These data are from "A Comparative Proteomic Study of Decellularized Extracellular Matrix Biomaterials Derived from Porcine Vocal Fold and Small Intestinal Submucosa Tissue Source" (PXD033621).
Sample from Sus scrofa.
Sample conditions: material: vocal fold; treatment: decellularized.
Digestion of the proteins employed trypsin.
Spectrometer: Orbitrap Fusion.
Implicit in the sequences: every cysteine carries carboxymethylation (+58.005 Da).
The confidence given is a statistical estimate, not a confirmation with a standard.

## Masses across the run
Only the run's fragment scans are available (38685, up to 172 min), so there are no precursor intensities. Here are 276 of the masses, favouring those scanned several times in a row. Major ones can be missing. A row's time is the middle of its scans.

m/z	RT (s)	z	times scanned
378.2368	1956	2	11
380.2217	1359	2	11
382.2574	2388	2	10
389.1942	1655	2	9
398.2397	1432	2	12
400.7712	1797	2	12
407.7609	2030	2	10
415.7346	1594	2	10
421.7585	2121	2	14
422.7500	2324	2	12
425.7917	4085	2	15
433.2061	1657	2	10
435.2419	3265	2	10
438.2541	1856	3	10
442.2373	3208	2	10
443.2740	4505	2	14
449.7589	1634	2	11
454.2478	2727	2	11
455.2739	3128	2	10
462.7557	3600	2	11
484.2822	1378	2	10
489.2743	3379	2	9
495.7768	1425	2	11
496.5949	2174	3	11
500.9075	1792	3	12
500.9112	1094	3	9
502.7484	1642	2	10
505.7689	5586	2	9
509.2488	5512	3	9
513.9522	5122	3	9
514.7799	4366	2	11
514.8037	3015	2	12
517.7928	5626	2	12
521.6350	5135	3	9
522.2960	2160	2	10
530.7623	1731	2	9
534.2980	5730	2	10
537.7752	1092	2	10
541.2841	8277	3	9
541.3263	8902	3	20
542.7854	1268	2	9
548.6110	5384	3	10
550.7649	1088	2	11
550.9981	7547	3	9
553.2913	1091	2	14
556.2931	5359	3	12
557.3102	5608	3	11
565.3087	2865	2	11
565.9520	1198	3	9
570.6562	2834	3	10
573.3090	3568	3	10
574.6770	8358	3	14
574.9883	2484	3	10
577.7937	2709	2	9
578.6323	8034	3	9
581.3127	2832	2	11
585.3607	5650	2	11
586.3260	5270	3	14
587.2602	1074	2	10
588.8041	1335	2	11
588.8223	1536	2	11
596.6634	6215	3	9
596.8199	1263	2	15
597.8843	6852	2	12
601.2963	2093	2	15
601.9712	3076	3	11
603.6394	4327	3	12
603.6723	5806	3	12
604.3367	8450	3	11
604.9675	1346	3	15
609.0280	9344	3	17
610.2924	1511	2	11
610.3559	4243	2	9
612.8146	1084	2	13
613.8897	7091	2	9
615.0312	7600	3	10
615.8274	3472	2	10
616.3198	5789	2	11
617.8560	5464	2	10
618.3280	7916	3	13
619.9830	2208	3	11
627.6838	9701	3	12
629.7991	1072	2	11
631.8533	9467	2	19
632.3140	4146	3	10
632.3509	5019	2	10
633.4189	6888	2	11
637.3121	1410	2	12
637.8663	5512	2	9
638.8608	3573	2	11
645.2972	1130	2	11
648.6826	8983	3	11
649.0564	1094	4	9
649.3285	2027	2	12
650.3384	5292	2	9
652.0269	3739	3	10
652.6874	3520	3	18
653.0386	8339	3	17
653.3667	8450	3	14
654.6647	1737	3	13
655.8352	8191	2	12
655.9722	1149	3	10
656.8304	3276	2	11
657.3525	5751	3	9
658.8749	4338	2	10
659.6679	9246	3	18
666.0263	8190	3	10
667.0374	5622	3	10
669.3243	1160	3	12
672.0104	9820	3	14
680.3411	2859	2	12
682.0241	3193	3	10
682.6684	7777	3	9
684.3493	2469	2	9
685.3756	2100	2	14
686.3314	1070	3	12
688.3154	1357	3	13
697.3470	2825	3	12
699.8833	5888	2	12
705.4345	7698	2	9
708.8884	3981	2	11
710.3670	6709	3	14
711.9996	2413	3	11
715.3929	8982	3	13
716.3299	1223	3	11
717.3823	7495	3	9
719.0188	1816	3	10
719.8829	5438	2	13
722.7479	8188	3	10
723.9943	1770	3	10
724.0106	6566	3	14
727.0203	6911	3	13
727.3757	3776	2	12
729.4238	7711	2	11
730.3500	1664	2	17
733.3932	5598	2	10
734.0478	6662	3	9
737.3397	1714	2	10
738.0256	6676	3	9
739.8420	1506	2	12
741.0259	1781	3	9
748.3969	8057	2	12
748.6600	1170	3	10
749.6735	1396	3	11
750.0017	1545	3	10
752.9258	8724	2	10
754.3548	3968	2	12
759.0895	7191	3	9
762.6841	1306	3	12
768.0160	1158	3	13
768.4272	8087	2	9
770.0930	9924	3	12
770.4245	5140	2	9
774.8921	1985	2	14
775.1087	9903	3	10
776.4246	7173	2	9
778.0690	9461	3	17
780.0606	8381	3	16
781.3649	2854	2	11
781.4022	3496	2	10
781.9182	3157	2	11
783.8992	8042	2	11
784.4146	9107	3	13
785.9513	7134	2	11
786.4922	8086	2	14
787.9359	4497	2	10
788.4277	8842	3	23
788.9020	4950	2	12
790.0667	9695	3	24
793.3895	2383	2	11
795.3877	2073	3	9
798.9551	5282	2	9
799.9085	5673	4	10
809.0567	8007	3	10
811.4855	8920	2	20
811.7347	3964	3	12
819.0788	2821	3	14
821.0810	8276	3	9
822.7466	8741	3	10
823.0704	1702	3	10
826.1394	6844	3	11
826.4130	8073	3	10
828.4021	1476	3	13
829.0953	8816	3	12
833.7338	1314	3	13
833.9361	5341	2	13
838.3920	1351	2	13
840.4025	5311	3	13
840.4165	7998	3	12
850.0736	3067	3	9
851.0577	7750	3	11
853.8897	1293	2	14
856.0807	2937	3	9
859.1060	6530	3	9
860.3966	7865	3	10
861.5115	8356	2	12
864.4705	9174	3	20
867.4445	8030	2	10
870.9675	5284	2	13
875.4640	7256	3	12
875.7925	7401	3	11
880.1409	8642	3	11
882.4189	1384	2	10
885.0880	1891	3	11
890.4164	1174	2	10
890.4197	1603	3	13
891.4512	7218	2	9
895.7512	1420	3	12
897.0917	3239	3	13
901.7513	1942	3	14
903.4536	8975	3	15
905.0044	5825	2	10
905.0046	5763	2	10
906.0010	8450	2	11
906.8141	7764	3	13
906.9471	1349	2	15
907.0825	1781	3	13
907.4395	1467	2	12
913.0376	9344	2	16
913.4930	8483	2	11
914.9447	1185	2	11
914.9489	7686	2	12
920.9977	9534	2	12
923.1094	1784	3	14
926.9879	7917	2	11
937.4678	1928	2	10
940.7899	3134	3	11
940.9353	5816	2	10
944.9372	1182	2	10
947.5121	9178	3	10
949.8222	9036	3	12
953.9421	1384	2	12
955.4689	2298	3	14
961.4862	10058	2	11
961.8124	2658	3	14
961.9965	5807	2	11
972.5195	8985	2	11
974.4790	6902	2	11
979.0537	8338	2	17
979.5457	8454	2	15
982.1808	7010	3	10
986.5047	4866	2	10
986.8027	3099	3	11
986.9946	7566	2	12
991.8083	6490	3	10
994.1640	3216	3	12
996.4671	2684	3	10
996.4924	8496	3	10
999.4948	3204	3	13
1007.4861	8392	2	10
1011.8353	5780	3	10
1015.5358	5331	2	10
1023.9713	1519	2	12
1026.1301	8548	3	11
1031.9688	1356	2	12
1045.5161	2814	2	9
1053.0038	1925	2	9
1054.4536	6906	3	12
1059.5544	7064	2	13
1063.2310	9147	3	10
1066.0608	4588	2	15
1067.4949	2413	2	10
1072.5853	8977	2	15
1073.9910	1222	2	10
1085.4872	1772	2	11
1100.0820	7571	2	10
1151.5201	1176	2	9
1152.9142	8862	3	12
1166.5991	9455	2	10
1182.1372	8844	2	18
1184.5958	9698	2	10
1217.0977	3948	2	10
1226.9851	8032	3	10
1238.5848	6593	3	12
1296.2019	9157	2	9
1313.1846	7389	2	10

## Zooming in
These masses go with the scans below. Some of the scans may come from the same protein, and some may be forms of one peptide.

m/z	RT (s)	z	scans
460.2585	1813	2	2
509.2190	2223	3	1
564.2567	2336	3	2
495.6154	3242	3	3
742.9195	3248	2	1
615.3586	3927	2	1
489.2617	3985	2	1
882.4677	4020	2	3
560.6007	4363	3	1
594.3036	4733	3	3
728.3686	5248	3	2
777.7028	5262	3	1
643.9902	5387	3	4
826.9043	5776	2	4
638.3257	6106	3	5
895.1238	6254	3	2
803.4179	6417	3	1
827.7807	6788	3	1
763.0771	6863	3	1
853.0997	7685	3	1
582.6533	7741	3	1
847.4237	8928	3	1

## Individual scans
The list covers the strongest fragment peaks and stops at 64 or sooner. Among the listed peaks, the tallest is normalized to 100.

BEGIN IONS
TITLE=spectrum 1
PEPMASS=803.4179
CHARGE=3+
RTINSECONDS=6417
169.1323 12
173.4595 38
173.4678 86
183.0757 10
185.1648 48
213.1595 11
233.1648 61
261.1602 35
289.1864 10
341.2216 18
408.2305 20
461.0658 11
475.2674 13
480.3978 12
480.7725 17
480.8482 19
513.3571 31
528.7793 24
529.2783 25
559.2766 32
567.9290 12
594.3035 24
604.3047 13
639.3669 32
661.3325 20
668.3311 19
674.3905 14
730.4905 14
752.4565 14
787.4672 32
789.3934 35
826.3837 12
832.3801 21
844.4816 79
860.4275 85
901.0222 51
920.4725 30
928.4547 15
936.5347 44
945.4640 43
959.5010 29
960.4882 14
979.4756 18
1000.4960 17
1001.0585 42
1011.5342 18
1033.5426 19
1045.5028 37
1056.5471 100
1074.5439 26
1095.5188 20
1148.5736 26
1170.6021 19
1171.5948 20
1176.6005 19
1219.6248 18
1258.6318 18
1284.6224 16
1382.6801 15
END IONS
Annotation:
ion	m/z
a_2+	233.1648
b_2+	261.1602
y_3+	289.1864
b_3+	408.2305
y_4+	475.2674
y_10++	528.7793
y_10++ isotope	529.2783
b_5-H2O+	604.3047
y_6+	661.3325
b_11-NH3++	668.3311
y_7+	789.3934
y_8+	860.4275
y_9+	959.5010
b_8+	1011.5342
y_10+	1056.5471
y_19++	1074.5439
y_11+	1170.6021
y_12+	1284.6224
Proposed peptides: {"FLFVDKNFINNPVAQADWAAK": 0.99}
Source protein: Myosin-11 (A0A8D1AHE1)

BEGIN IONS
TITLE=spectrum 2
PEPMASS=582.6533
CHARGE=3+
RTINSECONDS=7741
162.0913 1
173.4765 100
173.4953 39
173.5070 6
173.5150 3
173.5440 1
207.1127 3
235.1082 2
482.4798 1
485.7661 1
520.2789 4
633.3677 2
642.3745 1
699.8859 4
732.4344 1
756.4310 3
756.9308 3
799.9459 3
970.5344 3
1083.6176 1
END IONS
Annotation:
ion	m/z
a_2+	207.1127
b_2+	235.1082
y_8++	485.7661
y_4+	520.2789
y_5+	633.3677
y_11++	642.3745
y_12++	699.8859
y_6+	732.4344
y_13++	756.4310
y_13++ isotope	756.9308
y_14++	799.9459
y_8+	970.5344
y_9+	1083.6176
Proposed peptides: {"FSLDSLITHVLPFEK": 0.90}
Source protein: alcohol dehydrogenase (ADH1C, A0A5G2QDU0)

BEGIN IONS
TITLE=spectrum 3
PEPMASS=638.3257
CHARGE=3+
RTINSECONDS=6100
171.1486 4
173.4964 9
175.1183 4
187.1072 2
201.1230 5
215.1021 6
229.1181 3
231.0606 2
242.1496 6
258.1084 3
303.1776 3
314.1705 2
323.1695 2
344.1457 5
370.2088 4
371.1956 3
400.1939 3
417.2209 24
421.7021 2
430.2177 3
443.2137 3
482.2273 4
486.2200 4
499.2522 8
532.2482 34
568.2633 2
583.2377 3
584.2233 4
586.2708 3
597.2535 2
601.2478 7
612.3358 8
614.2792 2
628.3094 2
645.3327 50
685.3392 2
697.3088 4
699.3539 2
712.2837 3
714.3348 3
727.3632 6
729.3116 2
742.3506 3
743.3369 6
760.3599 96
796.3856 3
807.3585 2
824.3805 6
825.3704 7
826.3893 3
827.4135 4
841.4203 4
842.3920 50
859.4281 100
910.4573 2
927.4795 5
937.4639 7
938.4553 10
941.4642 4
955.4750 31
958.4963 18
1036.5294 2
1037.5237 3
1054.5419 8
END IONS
Annotation:
ion	m/z
y_1+	175.1183
internal VD-CO	187.1072
internal LD-CO	201.1230
internal VD	215.1021
internal LD	229.1181
internal DD	231.0606
b_2+	242.1496
internal QE	258.1084
y_2+	303.1776
internal VVD	314.1705
y_5++	323.1695
internal LDD	344.1457
b_3+	370.2088
internal QEL	371.1956
y_3-NH3+	400.1939
y_3+	417.2209
y_7-NH3++	421.7021
y_7++	430.2177
internal DDLV	443.2137
b_4-NH3+	482.2273
internal QELD	486.2200
b_4+	499.2522
y_4+	532.2482
b_5+	612.3358
y_5-NH3+	628.3094
y_5+	645.3327
y_12-NH3++	699.3539
b_6+	727.3632
y_6-H2O+	742.3506
y_6-NH3+	743.3369
y_6+	760.3599
b_7-H2O+	824.3805
b_7-NH3+	825.3704
y_14-H2O++	827.4135
y_7-H2O+	841.4203
b_7+	842.3920
y_7+	859.4281
a_8+	927.4795
b_8-H2O+	937.4639
b_8-NH3+	938.4553
y_8-NH3+	941.4642
b_8+	955.4750
y_8+	958.4963
b_9-H2O+	1036.5294
b_9-NH3+	1037.5237
b_9+	1054.5419
Proposed peptides: {"LQQELDDLVVDLDNQR": 0.99}
Source protein: Myosin-11 (A0A8D1AHE1)

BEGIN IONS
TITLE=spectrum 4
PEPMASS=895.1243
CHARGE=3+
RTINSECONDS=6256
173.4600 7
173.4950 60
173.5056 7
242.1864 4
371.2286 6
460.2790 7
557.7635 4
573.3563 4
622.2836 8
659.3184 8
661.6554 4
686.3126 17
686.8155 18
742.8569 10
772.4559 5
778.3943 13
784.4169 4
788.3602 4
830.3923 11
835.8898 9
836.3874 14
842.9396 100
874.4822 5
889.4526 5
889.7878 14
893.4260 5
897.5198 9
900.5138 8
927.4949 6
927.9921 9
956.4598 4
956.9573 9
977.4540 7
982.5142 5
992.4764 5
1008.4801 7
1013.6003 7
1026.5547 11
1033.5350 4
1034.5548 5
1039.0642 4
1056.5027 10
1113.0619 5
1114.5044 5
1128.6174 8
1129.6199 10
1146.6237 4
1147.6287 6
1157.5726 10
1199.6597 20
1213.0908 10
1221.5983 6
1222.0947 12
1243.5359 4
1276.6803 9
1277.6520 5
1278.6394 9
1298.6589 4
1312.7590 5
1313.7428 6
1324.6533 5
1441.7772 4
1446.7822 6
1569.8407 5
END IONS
Annotation:
ion	m/z
b_2+	242.1864
b_3+	371.2286
y_4+	460.2790
b_10++	557.7635
y_5+	573.3563
b_11++	622.2836
b_12++	686.3126
b_12++ isotope	686.8155
b_13++	742.8569
y_7+	772.4559
b_8+	830.3923
b_15++	835.8898
b_15++ isotope	836.3874
p-NH3+++	889.4526
p-NH3+++ isotope	889.7878
y_8+	900.5138
y_16++	927.4949
y_16++ isotope	927.9921
b_17++	956.4598
b_17++ isotope	956.9573
b_9+	977.4540
y_9+	1013.6003
b_10+	1114.5044
y_10+	1128.6174
y_10+ isotope	1129.6199
y_11+	1199.6597
y_22-NH3++	1213.0908
y_22++	1221.5983
y_22++ isotope	1222.0947
b_11+	1243.5359
y_12+	1312.7590
y_14+	1569.8407
Proposed peptides: {"KLEGEASDFHEQIADLQAQIAELK": 0.99}
Source protein: Myosin-11 (A0A8D1AHE1)

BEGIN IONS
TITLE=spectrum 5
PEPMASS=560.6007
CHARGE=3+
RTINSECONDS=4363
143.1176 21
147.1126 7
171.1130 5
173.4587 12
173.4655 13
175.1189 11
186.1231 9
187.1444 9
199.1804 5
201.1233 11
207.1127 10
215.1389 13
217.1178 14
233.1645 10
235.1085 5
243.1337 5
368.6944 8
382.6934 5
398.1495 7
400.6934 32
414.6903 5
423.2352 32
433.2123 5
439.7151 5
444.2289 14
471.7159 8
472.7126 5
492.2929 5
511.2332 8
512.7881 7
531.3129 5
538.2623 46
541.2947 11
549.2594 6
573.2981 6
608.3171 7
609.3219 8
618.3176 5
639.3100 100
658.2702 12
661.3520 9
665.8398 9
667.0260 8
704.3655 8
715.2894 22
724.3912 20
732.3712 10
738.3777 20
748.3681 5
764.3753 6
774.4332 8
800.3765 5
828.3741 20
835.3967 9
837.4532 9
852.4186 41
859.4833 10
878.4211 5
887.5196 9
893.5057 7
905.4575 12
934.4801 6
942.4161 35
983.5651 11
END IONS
Annotation:
ion	m/z
internal GI-CO	143.1176
internal GI	171.1130
y_1+	175.1189
internal VT	201.1233
b_3+	398.1495
b_7++	414.6903
y_3+	423.2352
b_8++	471.7159
b_4+	511.2332
y_4+	538.2623
y_5+	639.3100
b_5+	658.2702
b_6+	715.2894
y_6+	738.3777
b_7-CH4SO+	764.3753
a_7+	800.3765
b_7+	828.3741
y_7-NH3+	835.3967
y_7+	852.4186
b_8-CH4SO+	878.4211
b_8+	942.4161
Proposed peptides: {"VCHLM[+15.9949]GINVTDFTR": 0.99}
Source protein: Myosin-11 (A0A8D1AHE1)

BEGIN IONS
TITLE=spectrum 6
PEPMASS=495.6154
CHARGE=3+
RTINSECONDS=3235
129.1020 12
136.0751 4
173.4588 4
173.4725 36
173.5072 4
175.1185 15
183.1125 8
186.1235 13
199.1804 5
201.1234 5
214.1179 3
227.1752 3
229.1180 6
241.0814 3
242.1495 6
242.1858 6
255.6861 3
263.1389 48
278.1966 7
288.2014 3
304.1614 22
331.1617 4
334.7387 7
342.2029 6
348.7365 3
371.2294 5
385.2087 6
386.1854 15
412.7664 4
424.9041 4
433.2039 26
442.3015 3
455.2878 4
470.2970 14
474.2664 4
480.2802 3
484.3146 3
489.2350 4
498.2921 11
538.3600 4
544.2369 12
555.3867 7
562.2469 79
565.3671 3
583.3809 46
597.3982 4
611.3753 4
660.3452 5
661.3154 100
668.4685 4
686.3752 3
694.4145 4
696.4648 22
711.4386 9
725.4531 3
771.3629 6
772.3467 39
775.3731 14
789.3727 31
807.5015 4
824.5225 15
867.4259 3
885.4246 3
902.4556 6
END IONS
Annotation:
ion	m/z
y_1+	175.1185
internal LL-CO	199.1804
internal EV-CO	201.1234
internal LL	227.1752
internal EV	229.1180
internal LQ	242.1495
b_2+	242.1858
y_2+	304.1614
y_5++	331.1617
internal EVL	342.2029
b_6++	348.7365
b_3+	371.2294
y_6-H2O++	386.1854
b_7++	412.7664
y_3+	433.2039
a_4+	442.3015
internal EVLL	455.2878
b_4+	470.2970
y_4-H2O+	544.2369
a_5+	555.3867
y_4+	562.2469
b_5-H2O+	565.3671
b_5+	583.3809
y_5+	661.3154
a_6+	668.4685
y_11++	686.3752
b_6+	696.4648
y_6-H2O+	771.3629
y_6-NH3+	772.3467
y_6+	789.3727
b_7-NH3+	807.5015
b_7+	824.5225
y_7-NH3+	885.4246
y_7+	902.4556
Proposed peptides: {"LKEVLLQVEEER": 0.99}
Source protein: Myosin-11 (A0A8D1AHE1)

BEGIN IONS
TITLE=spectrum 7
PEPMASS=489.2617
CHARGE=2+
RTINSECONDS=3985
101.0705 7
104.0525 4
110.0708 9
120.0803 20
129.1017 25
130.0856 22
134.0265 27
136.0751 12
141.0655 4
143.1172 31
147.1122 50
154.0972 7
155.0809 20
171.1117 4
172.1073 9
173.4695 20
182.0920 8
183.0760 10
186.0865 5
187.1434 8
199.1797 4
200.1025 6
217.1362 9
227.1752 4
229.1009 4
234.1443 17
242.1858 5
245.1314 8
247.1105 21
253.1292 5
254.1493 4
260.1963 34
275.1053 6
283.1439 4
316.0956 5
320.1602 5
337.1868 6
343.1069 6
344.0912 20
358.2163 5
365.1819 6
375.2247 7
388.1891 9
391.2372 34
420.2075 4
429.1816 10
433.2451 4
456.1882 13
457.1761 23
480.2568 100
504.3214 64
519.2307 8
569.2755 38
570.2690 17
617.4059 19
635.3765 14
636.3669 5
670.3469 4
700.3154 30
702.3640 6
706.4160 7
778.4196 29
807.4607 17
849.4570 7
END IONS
Annotation:
ion	m/z
a_1+	101.0705
Imm-M	104.0525
y_1-H2O+	129.1017
y_1-NH3+	130.0856
y_1+	147.1122
a_2+	172.1073
b_2-H2O+	182.0920
b_2-NH3+	183.0760
internal IL-CO	199.1797
b_2+	200.1025
internal LM-CO	217.1362
internal IL	227.1752
y_2-H2O+	242.1858
internal LM	245.1314
internal CI-CO	247.1105
y_2+	260.1963
internal CI	275.1053
b_3-H2O+	343.1069
b_3-NH3+	344.0912
internal ILM	358.2163
internal CIL	388.1891
y_3+	391.2372
b_4-H2O+	456.1882
b_4-NH3+	457.1761
p-H2O++	480.2568
y_4+	504.3214
internal CILM	519.2307
b_5-H2O+	569.2755
y_5+	617.4059
b_6-H2O+	700.3154
y_6+	778.4196
y_7+	849.4570
Proposed peptides: {"QACILMIK": 0.99}
Source protein: Myosin-11 (A0A8D1AHE1)

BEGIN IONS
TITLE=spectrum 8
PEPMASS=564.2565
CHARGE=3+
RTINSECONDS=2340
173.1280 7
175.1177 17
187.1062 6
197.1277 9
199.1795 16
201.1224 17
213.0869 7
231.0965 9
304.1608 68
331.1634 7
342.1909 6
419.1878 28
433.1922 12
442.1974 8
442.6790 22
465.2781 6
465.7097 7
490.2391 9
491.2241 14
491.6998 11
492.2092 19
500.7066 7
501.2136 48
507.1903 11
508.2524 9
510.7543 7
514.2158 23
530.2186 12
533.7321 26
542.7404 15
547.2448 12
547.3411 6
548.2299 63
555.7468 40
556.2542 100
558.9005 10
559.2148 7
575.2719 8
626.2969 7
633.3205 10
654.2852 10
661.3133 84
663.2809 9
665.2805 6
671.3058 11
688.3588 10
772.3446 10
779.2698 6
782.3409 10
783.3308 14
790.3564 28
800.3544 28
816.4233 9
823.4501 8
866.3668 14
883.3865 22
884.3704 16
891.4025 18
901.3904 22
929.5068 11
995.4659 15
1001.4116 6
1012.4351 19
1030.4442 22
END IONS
Annotation:
ion	m/z
y_1+	175.1177
internal ET-H2O	213.0869
internal ET	231.0965
y_2+	304.1608
y_5++	331.1634
y_3+	419.1878
b_7-H2O++	442.1974
b_4-H2O+	490.2391
b_4-NH3+	491.2241
b_4+	508.2524
y_4-H2O+	530.2186
y_4+	548.2299
internal HEYE	559.2148
b_5-NH3+	654.2852
y_5+	661.3133
y_6-H2O+	772.3446
b_6-H2O+	782.3409
b_6-NH3+	783.3308
y_6+	790.3564
b_6+	800.3544
b_7-H2O+	883.3865
b_7-NH3+	884.3704
y_7+	891.4025
b_8-H2O+	1012.4351
b_8+	1030.4442
Proposed peptides: {"QLHEYETELEDER": 0.99}
Source protein: Myosin-11 (A0A8D1AHE1)

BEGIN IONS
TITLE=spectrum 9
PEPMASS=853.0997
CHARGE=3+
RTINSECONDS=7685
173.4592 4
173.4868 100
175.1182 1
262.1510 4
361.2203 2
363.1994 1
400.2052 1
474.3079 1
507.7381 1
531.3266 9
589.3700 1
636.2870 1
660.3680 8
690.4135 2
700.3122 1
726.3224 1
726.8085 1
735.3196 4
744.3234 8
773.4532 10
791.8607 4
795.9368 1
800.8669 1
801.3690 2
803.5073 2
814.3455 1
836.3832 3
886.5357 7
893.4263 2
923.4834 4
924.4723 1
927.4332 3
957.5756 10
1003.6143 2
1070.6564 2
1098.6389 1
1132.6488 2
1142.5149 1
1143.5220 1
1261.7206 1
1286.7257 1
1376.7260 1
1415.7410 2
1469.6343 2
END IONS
Annotation:
ion	m/z
y_1+	175.1182
y_2+	262.1510
y_3+	361.2203
y_4+	474.3079
y_5+	531.3266
y_6+	660.3680
b_9+	700.3122
y_7+	773.4532
b_11+	814.3455
y_8+	886.5357
b_12+	927.4332
y_9+	957.5756
y_10+	1070.6564
b_14+	1142.5149
b_14+ isotope	1143.5220
y_12+	1286.7257
b_17-H2O+	1469.6343
Proposed peptides: {"QGAGGQGGSGGLSQEDTLALLEGLVSR": 0.99}
Source protein: Sad1 and UNC84 domain containing 2 (SUN2, A0A8W4FNM2)
Probable second peptide in the scan: GLGTDEESILTLLTSR/2 at m/z 852.95, with y_3+ 363.1994, y_5+ 589.3700, y_6+ 690.4135, y_9+ 1003.6143, y_12+ 1376.7260

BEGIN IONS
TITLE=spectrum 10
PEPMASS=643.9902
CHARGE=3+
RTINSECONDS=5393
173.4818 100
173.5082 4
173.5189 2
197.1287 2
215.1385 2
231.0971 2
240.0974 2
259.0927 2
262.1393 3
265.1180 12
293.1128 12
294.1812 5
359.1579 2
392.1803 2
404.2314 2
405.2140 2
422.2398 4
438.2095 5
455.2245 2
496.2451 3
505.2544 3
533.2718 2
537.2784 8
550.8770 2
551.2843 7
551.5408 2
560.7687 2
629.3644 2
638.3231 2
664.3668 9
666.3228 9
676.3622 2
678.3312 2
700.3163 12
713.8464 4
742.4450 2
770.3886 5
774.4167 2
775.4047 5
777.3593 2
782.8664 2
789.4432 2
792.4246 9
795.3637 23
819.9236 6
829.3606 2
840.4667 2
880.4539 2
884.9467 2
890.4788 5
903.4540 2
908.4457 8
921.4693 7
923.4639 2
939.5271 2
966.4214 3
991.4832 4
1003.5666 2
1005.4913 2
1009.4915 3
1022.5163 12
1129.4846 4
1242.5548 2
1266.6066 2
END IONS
Annotation:
ion	m/z
y_2+	294.1812
internal TEQ	359.1579
y_3-H2O+	404.2314
y_3-NH3+	405.2140
y_3+	422.2398
b_4+	438.2095
b_9-H2O++	496.2451
b_9++	505.2544
y_4-H2O+	533.2718
b_5+	537.2784
y_4+	551.2843
b_10-H2O++	560.7687
a_6+	638.3231
y_5+	664.3668
b_6+	666.3228
y_6-H2O+	774.4167
y_6-NH3+	775.4047
b_7-H2O+	777.3593
y_6+	792.4246
b_7+	795.3637
a_8+	880.4539
y_7-H2O+	903.4540
b_8+	908.4457
y_7+	921.4693
b_9-H2O+	991.4832
y_8-NH3+	1005.4913
b_9+	1009.4915
y_8+	1022.5163
b_11+	1266.6066
Proposed peptides: {"HTQAVEELTEQLEQFK": 0.99}
Source protein: Myosin-11 (A0A8D1AHE1)
Probable second peptide in the scan: YEVLALLYHEPPEDDK/3 at m/z 644.32, with y_2+ 262.1393, b_2+ 293.1128, b_3+ 392.1803, y_6+ 700.3163, y_7+ 829.3606, y_8+ 966.4214, y_9+ 1129.4846

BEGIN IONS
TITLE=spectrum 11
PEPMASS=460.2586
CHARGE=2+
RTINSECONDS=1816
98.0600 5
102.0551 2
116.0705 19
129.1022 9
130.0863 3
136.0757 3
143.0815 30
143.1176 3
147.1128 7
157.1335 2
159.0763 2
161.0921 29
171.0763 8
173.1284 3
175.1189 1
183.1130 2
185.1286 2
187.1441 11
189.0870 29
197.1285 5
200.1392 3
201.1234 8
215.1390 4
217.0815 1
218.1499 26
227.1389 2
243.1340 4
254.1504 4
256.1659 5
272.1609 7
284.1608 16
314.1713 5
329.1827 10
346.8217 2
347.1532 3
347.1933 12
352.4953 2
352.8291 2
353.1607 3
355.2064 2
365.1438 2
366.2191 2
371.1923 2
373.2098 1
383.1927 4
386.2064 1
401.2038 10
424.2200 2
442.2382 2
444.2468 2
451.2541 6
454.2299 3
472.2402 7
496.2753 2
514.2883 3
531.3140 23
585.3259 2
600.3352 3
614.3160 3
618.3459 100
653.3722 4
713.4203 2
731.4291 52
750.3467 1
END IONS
Annotation:
ion	m/z
Imm-E	102.0551
y_1-H2O+	129.1022
y_1-NH3+	130.0863
y_1+	147.1128
internal AL-CO	157.1335
internal SA	159.0763
a_2+	161.0921
b_2-H2O+	171.0763
internal AL	185.1286
internal TI-CO	187.1441
b_2+	189.0870
internal TI-H2O	197.1285
y_2-H2O+	200.1392
y_2-NH3+	201.1234
internal TI	215.1390
y_2+	218.1499
internal LE	243.1340
internal ISA-H2O	254.1504
internal ISA	272.1609
b_3-H2O+	284.1608
internal ALE	314.1713
y_3-H2O+	329.1827
y_3+	347.1933
y_7++	366.2191
b_4-H2O+	371.1923
internal TISA	373.2098
internal SALE	401.2038
p-H2O++	451.2541
y_5-NH3+	514.2883
y_5+	531.3140
y_6-H2O+	600.3352
y_6+	618.3459
y_7-H2O+	713.4203
y_7+	731.4291
Proposed peptides: {"STISALEAK": 0.99}
Source protein: Myosin-11 (A0A8D1AHE1)

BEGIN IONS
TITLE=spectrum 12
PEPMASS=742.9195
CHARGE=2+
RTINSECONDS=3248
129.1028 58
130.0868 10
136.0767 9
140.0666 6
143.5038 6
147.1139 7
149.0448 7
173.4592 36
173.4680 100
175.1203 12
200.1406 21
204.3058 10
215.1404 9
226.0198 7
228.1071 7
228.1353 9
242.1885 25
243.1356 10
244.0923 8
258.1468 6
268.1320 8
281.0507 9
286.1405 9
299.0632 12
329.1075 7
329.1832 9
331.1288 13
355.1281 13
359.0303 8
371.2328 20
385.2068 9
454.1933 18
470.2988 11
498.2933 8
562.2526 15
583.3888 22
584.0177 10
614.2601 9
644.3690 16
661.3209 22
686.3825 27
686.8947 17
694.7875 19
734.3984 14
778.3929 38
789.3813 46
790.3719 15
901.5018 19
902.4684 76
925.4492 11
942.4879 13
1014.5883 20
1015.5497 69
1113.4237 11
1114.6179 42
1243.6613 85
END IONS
Same neutral mass as scan 6, at another charge and at about the same time. The peaks in common include scan 6's b_4+, b_5+, y_1+, y_4+, y_5+, y_6+, y_7+ and y_11++.
Annotation:
ion	m/z
y_1+	175.1203
internal QV-CO	200.1406
internal QV	228.1353
b_2+	242.1885
internal KE	258.1468
b_3+	371.2328
b_4+	470.2988
y_4+	562.2526
b_5+	583.3888
y_5+	661.3209
y_11++	686.3825
y_6+	789.3813
y_7+	902.4684
y_8+	1015.5497
y_9+	1114.6179
y_10+	1243.6613
Proposed peptides: {"LKEVLLQVEEER": 0.99}
Source protein: Myosin-11 (A0A8D1AHE1)

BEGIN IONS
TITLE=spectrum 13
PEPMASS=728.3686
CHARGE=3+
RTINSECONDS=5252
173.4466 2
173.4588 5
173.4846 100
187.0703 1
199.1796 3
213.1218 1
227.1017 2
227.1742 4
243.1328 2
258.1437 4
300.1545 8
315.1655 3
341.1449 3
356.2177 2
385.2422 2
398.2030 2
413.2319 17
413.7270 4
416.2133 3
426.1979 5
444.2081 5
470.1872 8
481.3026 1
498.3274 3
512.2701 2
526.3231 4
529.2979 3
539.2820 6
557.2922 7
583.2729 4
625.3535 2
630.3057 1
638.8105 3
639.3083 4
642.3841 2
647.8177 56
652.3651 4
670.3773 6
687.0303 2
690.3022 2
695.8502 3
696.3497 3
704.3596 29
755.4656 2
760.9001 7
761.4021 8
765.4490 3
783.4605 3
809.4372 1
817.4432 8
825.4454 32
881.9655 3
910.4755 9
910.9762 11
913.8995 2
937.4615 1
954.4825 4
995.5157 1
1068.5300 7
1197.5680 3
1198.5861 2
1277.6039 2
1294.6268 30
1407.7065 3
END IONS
Annotation: none made
Proposed peptides: unassigned

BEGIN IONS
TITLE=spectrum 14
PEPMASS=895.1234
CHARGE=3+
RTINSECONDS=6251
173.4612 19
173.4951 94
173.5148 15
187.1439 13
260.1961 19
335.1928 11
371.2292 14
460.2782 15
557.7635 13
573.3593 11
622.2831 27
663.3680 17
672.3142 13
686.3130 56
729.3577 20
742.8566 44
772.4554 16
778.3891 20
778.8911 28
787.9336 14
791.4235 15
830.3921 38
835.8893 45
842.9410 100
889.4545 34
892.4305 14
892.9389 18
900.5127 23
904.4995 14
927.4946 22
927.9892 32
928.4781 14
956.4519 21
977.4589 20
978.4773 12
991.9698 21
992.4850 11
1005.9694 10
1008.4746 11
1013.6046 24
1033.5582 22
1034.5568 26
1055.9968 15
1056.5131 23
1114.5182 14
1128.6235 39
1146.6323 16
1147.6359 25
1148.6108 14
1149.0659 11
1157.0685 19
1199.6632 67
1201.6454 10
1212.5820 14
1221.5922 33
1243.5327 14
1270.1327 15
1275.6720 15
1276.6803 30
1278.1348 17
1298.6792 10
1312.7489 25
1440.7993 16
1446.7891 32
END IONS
The same precursor as scan 4 and at about the same time. Shared peaks include that scan's y_7+, y_8+, y_9+, y_10+, y_11+, y_12+, y_16++ and y_22++.
Annotation:
ion	m/z
y_2+	260.1961
b_3+	371.2292
y_4+	460.2782
b_10++	557.7635
y_5+	573.3593
b_11++	622.2831
b_12++	686.3130
b_13++	742.8566
y_7+	772.4554
b_8+	830.3921
b_15++	835.8893
p-NH3+++	889.4545
b_16++	892.4305
b_16++ isotope	892.9389
y_8+	900.5127
y_16++	927.4946
y_16++ isotope	927.9892
b_17++	956.4519
b_9+	977.4589
b_18++	991.9698
y_9+	1013.6046
b_19++	1055.9968
b_10+	1114.5182
y_10+	1128.6235
y_21++	1157.0685
y_11+	1199.6632
b_22++	1212.5820
y_22++	1221.5922
y_23++	1278.1348
y_12+	1312.7489
y_13+	1440.7993
Proposed peptides: {"KLEGEASDFHEQIADLQAQIAELK": 0.99}
Source protein: Myosin-11 (A0A8D1AHE1)
Probable second peptide in the scan: TLQGLEIELQSQLSTK/2 at m/z 894.49, with y_3+ 335.1928, y_6+ 663.3680, y_7+ 791.4235, y_9+ 1033.5582, y_10+ 1146.6323, y_11+ 1275.6720

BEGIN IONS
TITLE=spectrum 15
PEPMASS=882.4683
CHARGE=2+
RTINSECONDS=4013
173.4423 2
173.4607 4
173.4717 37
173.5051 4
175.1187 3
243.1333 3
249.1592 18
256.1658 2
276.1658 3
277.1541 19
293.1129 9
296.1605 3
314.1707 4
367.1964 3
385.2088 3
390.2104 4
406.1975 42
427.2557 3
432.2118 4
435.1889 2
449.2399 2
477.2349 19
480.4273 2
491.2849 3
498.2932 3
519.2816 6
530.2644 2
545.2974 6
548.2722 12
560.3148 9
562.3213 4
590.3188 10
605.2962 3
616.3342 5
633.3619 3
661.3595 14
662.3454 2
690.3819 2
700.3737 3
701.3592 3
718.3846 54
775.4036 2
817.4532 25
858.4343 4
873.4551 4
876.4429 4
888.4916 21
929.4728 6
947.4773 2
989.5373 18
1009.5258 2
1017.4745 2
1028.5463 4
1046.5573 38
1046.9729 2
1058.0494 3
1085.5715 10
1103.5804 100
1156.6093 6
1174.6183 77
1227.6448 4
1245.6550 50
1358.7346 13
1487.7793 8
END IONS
Annotation:
ion	m/z
y_1+	175.1187
internal EL	243.1333
a_2+	249.1592
internal LAA	256.1658
y_2+	276.1658
b_2+	277.1541
internal YE	293.1129
internal ELA-H2O	296.1605
internal ELA	314.1707
internal ELAA	385.2088
y_3+	390.2104
b_3+	406.1975
internal YELA	477.2349
a_4+	491.2849
b_4+	519.2816
y_5+	560.3148
a_5+	562.3213
b_5+	590.3188
a_6+	633.3619
b_6+	661.3595
a_7+	690.3819
b_7-H2O+	700.3737
y_7-NH3+	701.3592
b_7+	718.3846
b_8+	775.4036
y_8+	817.4532
b_9-H2O+	858.4343
p-H2O++	873.4551
b_9+	876.4429
y_9+	888.4916
b_10-H2O+	929.4728
b_10+	947.4773
y_10+	989.5373
b_11-H2O+	1028.5463
b_11+	1046.5573
b_12-H2O+	1085.5715
b_12+	1103.5804
y_13-H2O+	1156.6093
y_13+	1174.6183
y_14-H2O+	1227.6448
y_14+	1245.6550
y_15+	1358.7346
y_16+	1487.7793
Proposed peptides: {"IYELAAGGTAVGTGLNTR": 0.99}
Source protein: Fumarate hydratase, mitochondrial (FH, P10173)

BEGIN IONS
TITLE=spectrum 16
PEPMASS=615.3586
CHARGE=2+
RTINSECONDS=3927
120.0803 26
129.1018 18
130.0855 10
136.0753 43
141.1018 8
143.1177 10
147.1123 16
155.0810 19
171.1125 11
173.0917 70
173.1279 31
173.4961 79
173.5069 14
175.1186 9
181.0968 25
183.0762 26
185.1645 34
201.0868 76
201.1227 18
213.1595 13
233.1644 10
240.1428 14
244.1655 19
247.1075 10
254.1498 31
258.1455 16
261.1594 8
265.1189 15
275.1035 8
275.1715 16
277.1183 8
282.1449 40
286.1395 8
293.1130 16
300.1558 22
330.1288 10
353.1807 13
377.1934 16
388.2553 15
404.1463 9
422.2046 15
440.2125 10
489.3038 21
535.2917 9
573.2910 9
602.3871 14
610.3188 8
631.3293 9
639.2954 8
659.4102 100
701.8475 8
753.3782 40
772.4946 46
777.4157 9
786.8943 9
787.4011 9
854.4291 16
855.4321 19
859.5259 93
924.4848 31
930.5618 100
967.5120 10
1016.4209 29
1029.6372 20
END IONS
Annotation:
ion	m/z
y_1-H2O+	129.1018
y_1-NH3+	130.0855
internal AV-CO	143.1177
y_1+	147.1123
internal AV	171.1125
a_2+	173.0917
internal SL-CO	173.1279
b_2-H2O+	183.0762
b_2+	201.0868
internal SL	201.1227
y_2-NH3+	258.1455
y_2+	275.1715
b_3-H2O+	282.1449
b_3+	300.1558
b_4-H2O+	353.1807
y_3+	388.2553
b_5-H2O+	440.2125
y_4+	489.3038
y_5+	602.3871
b_7-H2O+	610.3188
y_6+	659.4102
y_7+	772.4946
y_8+	859.5259
y_9+	930.5618
y_10+	1029.6372
Proposed peptides: {"EAVASLGLTLQK": 0.99}
Source protein: Sad1 and UNC84 domain containing 2 (SUN2, A0A8W4FNM2)

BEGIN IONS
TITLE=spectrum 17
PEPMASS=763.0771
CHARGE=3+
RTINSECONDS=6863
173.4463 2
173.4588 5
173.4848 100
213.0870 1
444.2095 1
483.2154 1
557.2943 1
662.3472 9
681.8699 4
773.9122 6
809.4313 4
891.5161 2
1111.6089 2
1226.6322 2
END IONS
Annotation:
ion	m/z
b_4+	444.2095
b_5+	557.2943
y_12++	681.8699
y_14++	773.9122
y_15++	809.4313
Proposed peptides: {"NTLDLIAPSPADAQHWVLGLR": 0.90}
Source protein: Phosphoinositide phospholipase C (PLCD1, A0A8D0VYB7)

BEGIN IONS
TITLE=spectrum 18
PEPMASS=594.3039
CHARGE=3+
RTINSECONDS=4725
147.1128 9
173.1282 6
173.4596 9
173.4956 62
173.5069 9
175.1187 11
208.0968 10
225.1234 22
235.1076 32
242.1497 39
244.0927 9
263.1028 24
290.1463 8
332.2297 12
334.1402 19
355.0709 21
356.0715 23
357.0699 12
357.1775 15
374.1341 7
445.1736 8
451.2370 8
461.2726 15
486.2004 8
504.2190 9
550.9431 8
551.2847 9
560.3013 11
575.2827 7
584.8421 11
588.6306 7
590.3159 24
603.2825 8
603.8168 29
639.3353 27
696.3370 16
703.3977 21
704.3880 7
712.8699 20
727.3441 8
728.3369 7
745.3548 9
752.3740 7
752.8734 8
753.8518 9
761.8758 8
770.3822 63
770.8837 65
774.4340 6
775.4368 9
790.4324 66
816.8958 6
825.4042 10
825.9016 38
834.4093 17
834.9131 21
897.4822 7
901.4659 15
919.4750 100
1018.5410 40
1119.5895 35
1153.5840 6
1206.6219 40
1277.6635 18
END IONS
Annotation:
ion	m/z
y_1+	147.1128
b_2-NH3+	225.1234
internal DF-CO	235.1076
b_2+	242.1497
internal QD	244.0927
internal DF	263.1028
y_3+	332.2297
internal DFA	334.1402
b_3+	357.1775
y_8-H2O++	451.2370
y_4+	461.2726
y_10++	560.3013
b_5+	575.2827
p-NH3+++	588.6306
y_5+	590.3159
y_11++	603.8168
y_12++	639.3353
y_6+	703.3977
y_13++	712.8699
b_7-H2O+	745.3548
y_14-NH3++	761.8758
y_14++	770.3822
y_14++ isotope	770.8837
y_7+	790.4324
y_15-H2O++	825.4042
y_15-NH3++	825.9016
y_15++	834.4093
y_15++ isotope	834.9131
y_8-H2O+	901.4659
y_8+	919.4750
y_9+	1018.5410
y_10+	1119.5895
y_11+	1206.6219
y_12+	1277.6635
Proposed peptides: {"LQDFASTVESLEEGKK": 0.99}
Source protein: Myosin-11 (A0A8D1AHE1)

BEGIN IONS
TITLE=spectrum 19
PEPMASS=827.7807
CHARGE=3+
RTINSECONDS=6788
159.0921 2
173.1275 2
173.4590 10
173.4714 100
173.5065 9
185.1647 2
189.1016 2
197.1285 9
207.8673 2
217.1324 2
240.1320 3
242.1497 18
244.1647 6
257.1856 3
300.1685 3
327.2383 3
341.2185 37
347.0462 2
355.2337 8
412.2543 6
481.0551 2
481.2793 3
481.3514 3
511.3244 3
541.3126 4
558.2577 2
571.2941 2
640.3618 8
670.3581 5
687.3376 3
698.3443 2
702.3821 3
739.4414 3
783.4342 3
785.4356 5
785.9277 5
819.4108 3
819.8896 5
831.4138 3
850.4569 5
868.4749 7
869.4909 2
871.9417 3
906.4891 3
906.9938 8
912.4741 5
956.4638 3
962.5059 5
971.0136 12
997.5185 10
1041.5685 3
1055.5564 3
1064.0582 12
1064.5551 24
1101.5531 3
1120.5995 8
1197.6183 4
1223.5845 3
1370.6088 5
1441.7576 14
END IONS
Annotation:
ion	m/z
Imm-W	159.0921
b_3+	242.1497
y_2+	244.1647
internal LW	300.1685
a_4+	327.2383
y_3+	341.2185
b_4+	355.2337
y_4+	412.2543
y_5+	511.3244
b_5+	541.3126
internal WELE	558.2577
y_6+	640.3618
b_6+	670.3581
y_7+	739.4414
b_7+	783.4342
y_14++	785.4356
y_8-H2O+	850.4569
y_8+	868.4749
b_15++	871.9417
y_16++	906.4891
b_8+	912.4741
y_17-NH3++	962.5059
y_17++	971.0136
y_9+	997.5185
y_18-NH3++	1055.5564
y_18++	1064.0582
y_18++ isotope	1064.5551
y_19++	1120.5995
y_11+	1197.6183
y_13+	1441.7576
Proposed peptides: {"AAVLWELEKPFSIEEVEVAPPK": 0.99}
Source protein: alcohol dehydrogenase (ADH1C, A0A5G2QDU0)

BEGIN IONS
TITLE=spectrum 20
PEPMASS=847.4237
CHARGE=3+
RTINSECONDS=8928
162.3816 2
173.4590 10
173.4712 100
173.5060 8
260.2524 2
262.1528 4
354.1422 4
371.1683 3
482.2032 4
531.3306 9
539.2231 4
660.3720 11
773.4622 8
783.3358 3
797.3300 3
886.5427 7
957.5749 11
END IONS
Relative to scan 9, the neutral mass is about 17.03 Da lighter. The peaks in common include that scan's y_2+, y_5+, y_6+, y_7+, y_8+ and y_9+. Shifted by that mass: scan 9's b_11+ to 797.3300.
Annotation:
ion	m/z
y_2+	262.1528
b_5+	354.1422
b_6+	482.2032
y_5+	531.3306
b_7+	539.2231
y_6+	660.3720
y_7+	773.4622
b_11+	797.3300
y_8+	886.5427
y_9+	957.5749
Proposed peptides: {"[-17.0265]-QGAGGQGGSGGLSQEDTLALLEGLVSR": 0.90}
Source protein: Sad1 and UNC84 domain containing 2 (SUN2, A0A8W4FNM2)

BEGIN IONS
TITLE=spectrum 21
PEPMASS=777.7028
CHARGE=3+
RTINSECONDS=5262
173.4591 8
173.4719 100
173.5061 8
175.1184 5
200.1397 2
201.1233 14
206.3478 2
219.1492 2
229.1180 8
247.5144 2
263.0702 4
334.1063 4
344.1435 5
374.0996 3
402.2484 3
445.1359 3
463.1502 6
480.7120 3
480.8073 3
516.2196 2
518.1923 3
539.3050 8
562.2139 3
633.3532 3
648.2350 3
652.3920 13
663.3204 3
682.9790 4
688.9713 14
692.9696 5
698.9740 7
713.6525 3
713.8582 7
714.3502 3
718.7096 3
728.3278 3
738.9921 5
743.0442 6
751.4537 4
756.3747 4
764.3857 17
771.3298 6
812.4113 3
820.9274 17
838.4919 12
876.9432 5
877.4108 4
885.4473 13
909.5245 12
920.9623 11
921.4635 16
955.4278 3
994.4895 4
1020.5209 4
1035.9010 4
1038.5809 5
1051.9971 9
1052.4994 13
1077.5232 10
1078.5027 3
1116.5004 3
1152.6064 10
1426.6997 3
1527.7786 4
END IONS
Annotation:
ion	m/z
y_1+	175.1184
a_2+	201.1233
b_2+	229.1180
internal DM[+15.9949]	263.0702
internal DM[+15.9949]A	334.1063
b_3+	344.1435
y_3+	402.2484
internal EDM[+15.9949]A	463.1502
internal CLNE	518.1923
y_4+	539.3050
b_5+	562.2139
y_11++	633.3532
y_5+	652.3920
y_17+++	663.3204
y_12++	713.8582
y_6+	751.4537
p-CH4SO+++	756.3747
y_13++	764.3857
y_14-NH3++	812.4113
y_14++	820.9274
y_7+	838.4919
y_15-NH3++	876.9432
y_15++	885.4473
y_8+	909.5245
y_16++	920.9623
y_16++ isotope	921.4635
y_17++	994.4895
y_9+	1038.5809
y_18++	1051.9971
y_18++ isotope	1052.4994
y_19++	1116.5004
y_10+	1152.6064
y_12+	1426.6997
y_13+	1527.7786
Proposed peptides: {"VEDM[+15.9949]AELTCLNEASVLHNLR": 0.99}
Source protein: Myosin-11 (A0A8D1AHE1)

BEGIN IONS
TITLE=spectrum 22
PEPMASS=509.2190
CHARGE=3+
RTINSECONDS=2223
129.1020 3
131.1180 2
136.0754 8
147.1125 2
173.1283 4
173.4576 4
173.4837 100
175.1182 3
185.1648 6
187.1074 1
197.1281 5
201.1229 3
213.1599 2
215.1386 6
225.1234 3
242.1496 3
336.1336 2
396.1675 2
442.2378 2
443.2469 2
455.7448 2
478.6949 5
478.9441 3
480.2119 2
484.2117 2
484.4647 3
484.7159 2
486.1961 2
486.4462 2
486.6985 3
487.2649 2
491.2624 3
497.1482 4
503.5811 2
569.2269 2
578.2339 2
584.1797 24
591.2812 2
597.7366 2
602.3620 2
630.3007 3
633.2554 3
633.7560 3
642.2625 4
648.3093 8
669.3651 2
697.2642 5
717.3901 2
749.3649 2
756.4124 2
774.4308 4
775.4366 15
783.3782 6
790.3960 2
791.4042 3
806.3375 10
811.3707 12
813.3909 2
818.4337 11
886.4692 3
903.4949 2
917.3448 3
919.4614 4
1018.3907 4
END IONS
Annotation:
ion	m/z
Imm-Y	136.0754
y_1+	175.1182
a_2+	215.1386
b_2-H2O+	225.1234
internal LAG	242.1496
y_2+	336.1336
y_3+	497.1482
y_9-H2O++	569.2269
y_9++	578.2339
y_4+	584.1797
b_6-H2O+	591.2812
y_10-H2O++	597.7366
y_11-H2O++	633.2554
y_11-NH3++	633.7560
y_11++	642.2625
b_7-H2O+	648.3093
y_5+	697.2642
b_8-H2O+	811.3707
y_7+	917.3448
y_8+	1018.3907
Proposed peptides: {"ELAGHTGYLSCCR": 0.99}
Source protein: G protein subunit beta 1 (GNB1, A0A8D0HZ76)

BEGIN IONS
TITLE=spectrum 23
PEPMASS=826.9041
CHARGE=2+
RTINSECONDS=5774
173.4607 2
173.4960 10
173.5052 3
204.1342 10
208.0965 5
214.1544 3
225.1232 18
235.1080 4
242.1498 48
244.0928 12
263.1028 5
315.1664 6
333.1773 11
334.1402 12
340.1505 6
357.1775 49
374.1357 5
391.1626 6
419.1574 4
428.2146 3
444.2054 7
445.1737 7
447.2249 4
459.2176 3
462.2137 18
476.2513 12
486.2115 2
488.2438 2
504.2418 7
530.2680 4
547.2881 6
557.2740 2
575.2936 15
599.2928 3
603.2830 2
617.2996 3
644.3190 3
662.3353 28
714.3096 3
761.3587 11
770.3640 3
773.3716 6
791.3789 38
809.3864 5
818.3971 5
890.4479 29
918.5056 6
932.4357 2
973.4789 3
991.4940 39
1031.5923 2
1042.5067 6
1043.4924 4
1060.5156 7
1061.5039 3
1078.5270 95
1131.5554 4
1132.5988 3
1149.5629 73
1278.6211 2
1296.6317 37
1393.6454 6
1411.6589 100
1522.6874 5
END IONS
Relative to scan 18, the neutral mass is about 128.10 Da lighter. Shared peaks include scan 18's b_2+ and b_3+. Shifted by that mass: scan 18's y_3+ to 204.1342 (y_2+ here), y_4+ to 333.1773 (y_3+ here), y_7+ to 662.3353 (y_6+ here), y_8+ to 791.3789 (y_7+ here), y_9+ to 890.4479 (y_8+ here).
Annotation:
ion	m/z
y_2+	204.1342
a_2+	214.1544
b_2-NH3+	225.1232
internal DF-CO	235.1080
b_2+	242.1498
internal QD	244.0928
internal DF	263.1028
y_3-H2O+	315.1664
y_3+	333.1773
internal DFA	334.1402
b_3-NH3+	340.1505
b_3+	357.1775
internal QDF	391.1626
y_4-H2O+	444.2054
a_4+	476.2513
b_4+	504.2418
b_5-H2O+	557.2740
y_6-H2O+	644.3190
y_6+	662.3353
y_14-H2O++	761.3587
y_14++	770.3640
y_7-H2O+	773.3716
y_7+	791.3789
p-NH3++	818.3971
y_8+	890.4479
y_9+	991.4940
y_10-NH3+	1061.5039
y_10+	1078.5270
y_11-H2O+	1131.5554
y_11+	1149.5629
y_12-H2O+	1278.6211
y_12+	1296.6317
y_13-H2O+	1393.6454
y_13+	1411.6589
y_14-NH3+	1522.6874
Proposed peptides: {"LQDFASTVESLEEGK": 0.99}
Source protein: Myosin-11 (A0A8D1AHE1)

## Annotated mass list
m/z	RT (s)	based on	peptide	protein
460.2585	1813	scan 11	STISALEAK	Myosin-11 (A0A8D1AHE1)
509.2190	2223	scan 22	ELAGHTGYLSCCR	GNB1
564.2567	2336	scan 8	QLHEYETELEDER	Myosin-11 (A0A8D1AHE1)
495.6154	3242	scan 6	LKEVLLQVEEER	Myosin-11 (A0A8D1AHE1)
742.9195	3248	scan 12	LKEVLLQVEEER	Myosin-11 (A0A8D1AHE1)
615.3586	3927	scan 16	EAVASLGLTLQK	SUN2
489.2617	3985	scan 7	QACILMIK	Myosin-11 (A0A8D1AHE1)
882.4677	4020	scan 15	IYELAAGGTAVGTGLNTR	FH
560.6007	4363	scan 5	VCHLM[+15.9949]GINVTDFTR	Myosin-11 (A0A8D1AHE1)
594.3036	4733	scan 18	LQDFASTVESLEEGKK	Myosin-11 (A0A8D1AHE1)
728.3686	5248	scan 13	unassigned	-
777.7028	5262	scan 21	VEDM[+15.9949]AELTCLNEASVLHNLR	Myosin-11 (A0A8D1AHE1)
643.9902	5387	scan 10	HTQAVEELTEQLEQFK	Myosin-11 (A0A8D1AHE1)
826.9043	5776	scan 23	LQDFASTVESLEEGK	Myosin-11 (A0A8D1AHE1)
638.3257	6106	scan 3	LQQELDDLVVDLDNQR	Myosin-11 (A0A8D1AHE1)
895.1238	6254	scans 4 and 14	KLEGEASDFHEQIADLQAQIAELK	Myosin-11 (A0A8D1AHE1)
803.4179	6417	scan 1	FLFVDKNFINNPVAQADWAAK	Myosin-11 (A0A8D1AHE1)
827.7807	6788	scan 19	AAVLWELEKPFSIEEVEVAPPK	ADH1C
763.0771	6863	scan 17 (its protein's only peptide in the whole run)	NTLDLIAPSPADAQHWVLGLR	PLCD1 (rests on one peptide)
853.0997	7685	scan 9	QGAGGQGGSGGLSQEDTLALLEGLVSR	SUN2
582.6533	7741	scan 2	FSLDSLITHVLPFEK	ADH1C
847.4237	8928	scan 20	[-17.0265]-QGAGGQGGSGGLSQEDTLALLEGLVSR	SUN2

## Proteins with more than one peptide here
- Scans 1, 3, 4, 5, 6, 7, 8, 10, 11, 12, 14, 18, 21 and 23: 12 peptides of Myosin-11 (A0A8D1AHE1). These scans cover residues 13-33, 87-106, 333-346, 697-704, 1011-1034, 1153-1168, 1332-1347, 1377-1392, 1549-1561, 1766-1774 and 1803-1814 of its 1890 residues.
- Scans 2 and 19: 2 peptides of alcohol dehydrogenase (ADH1C, A0A5G2QDU0). These scans cover residues 25-46 and 354-368 of its 388 residues.
- Scans 9, 16 and 20: 2 peptides of Sad1 and UNC84 domain containing 2 (SUN2, A0A8W4FNM2). These scans cover residues 325-351 and 540-551 of its 751 residues.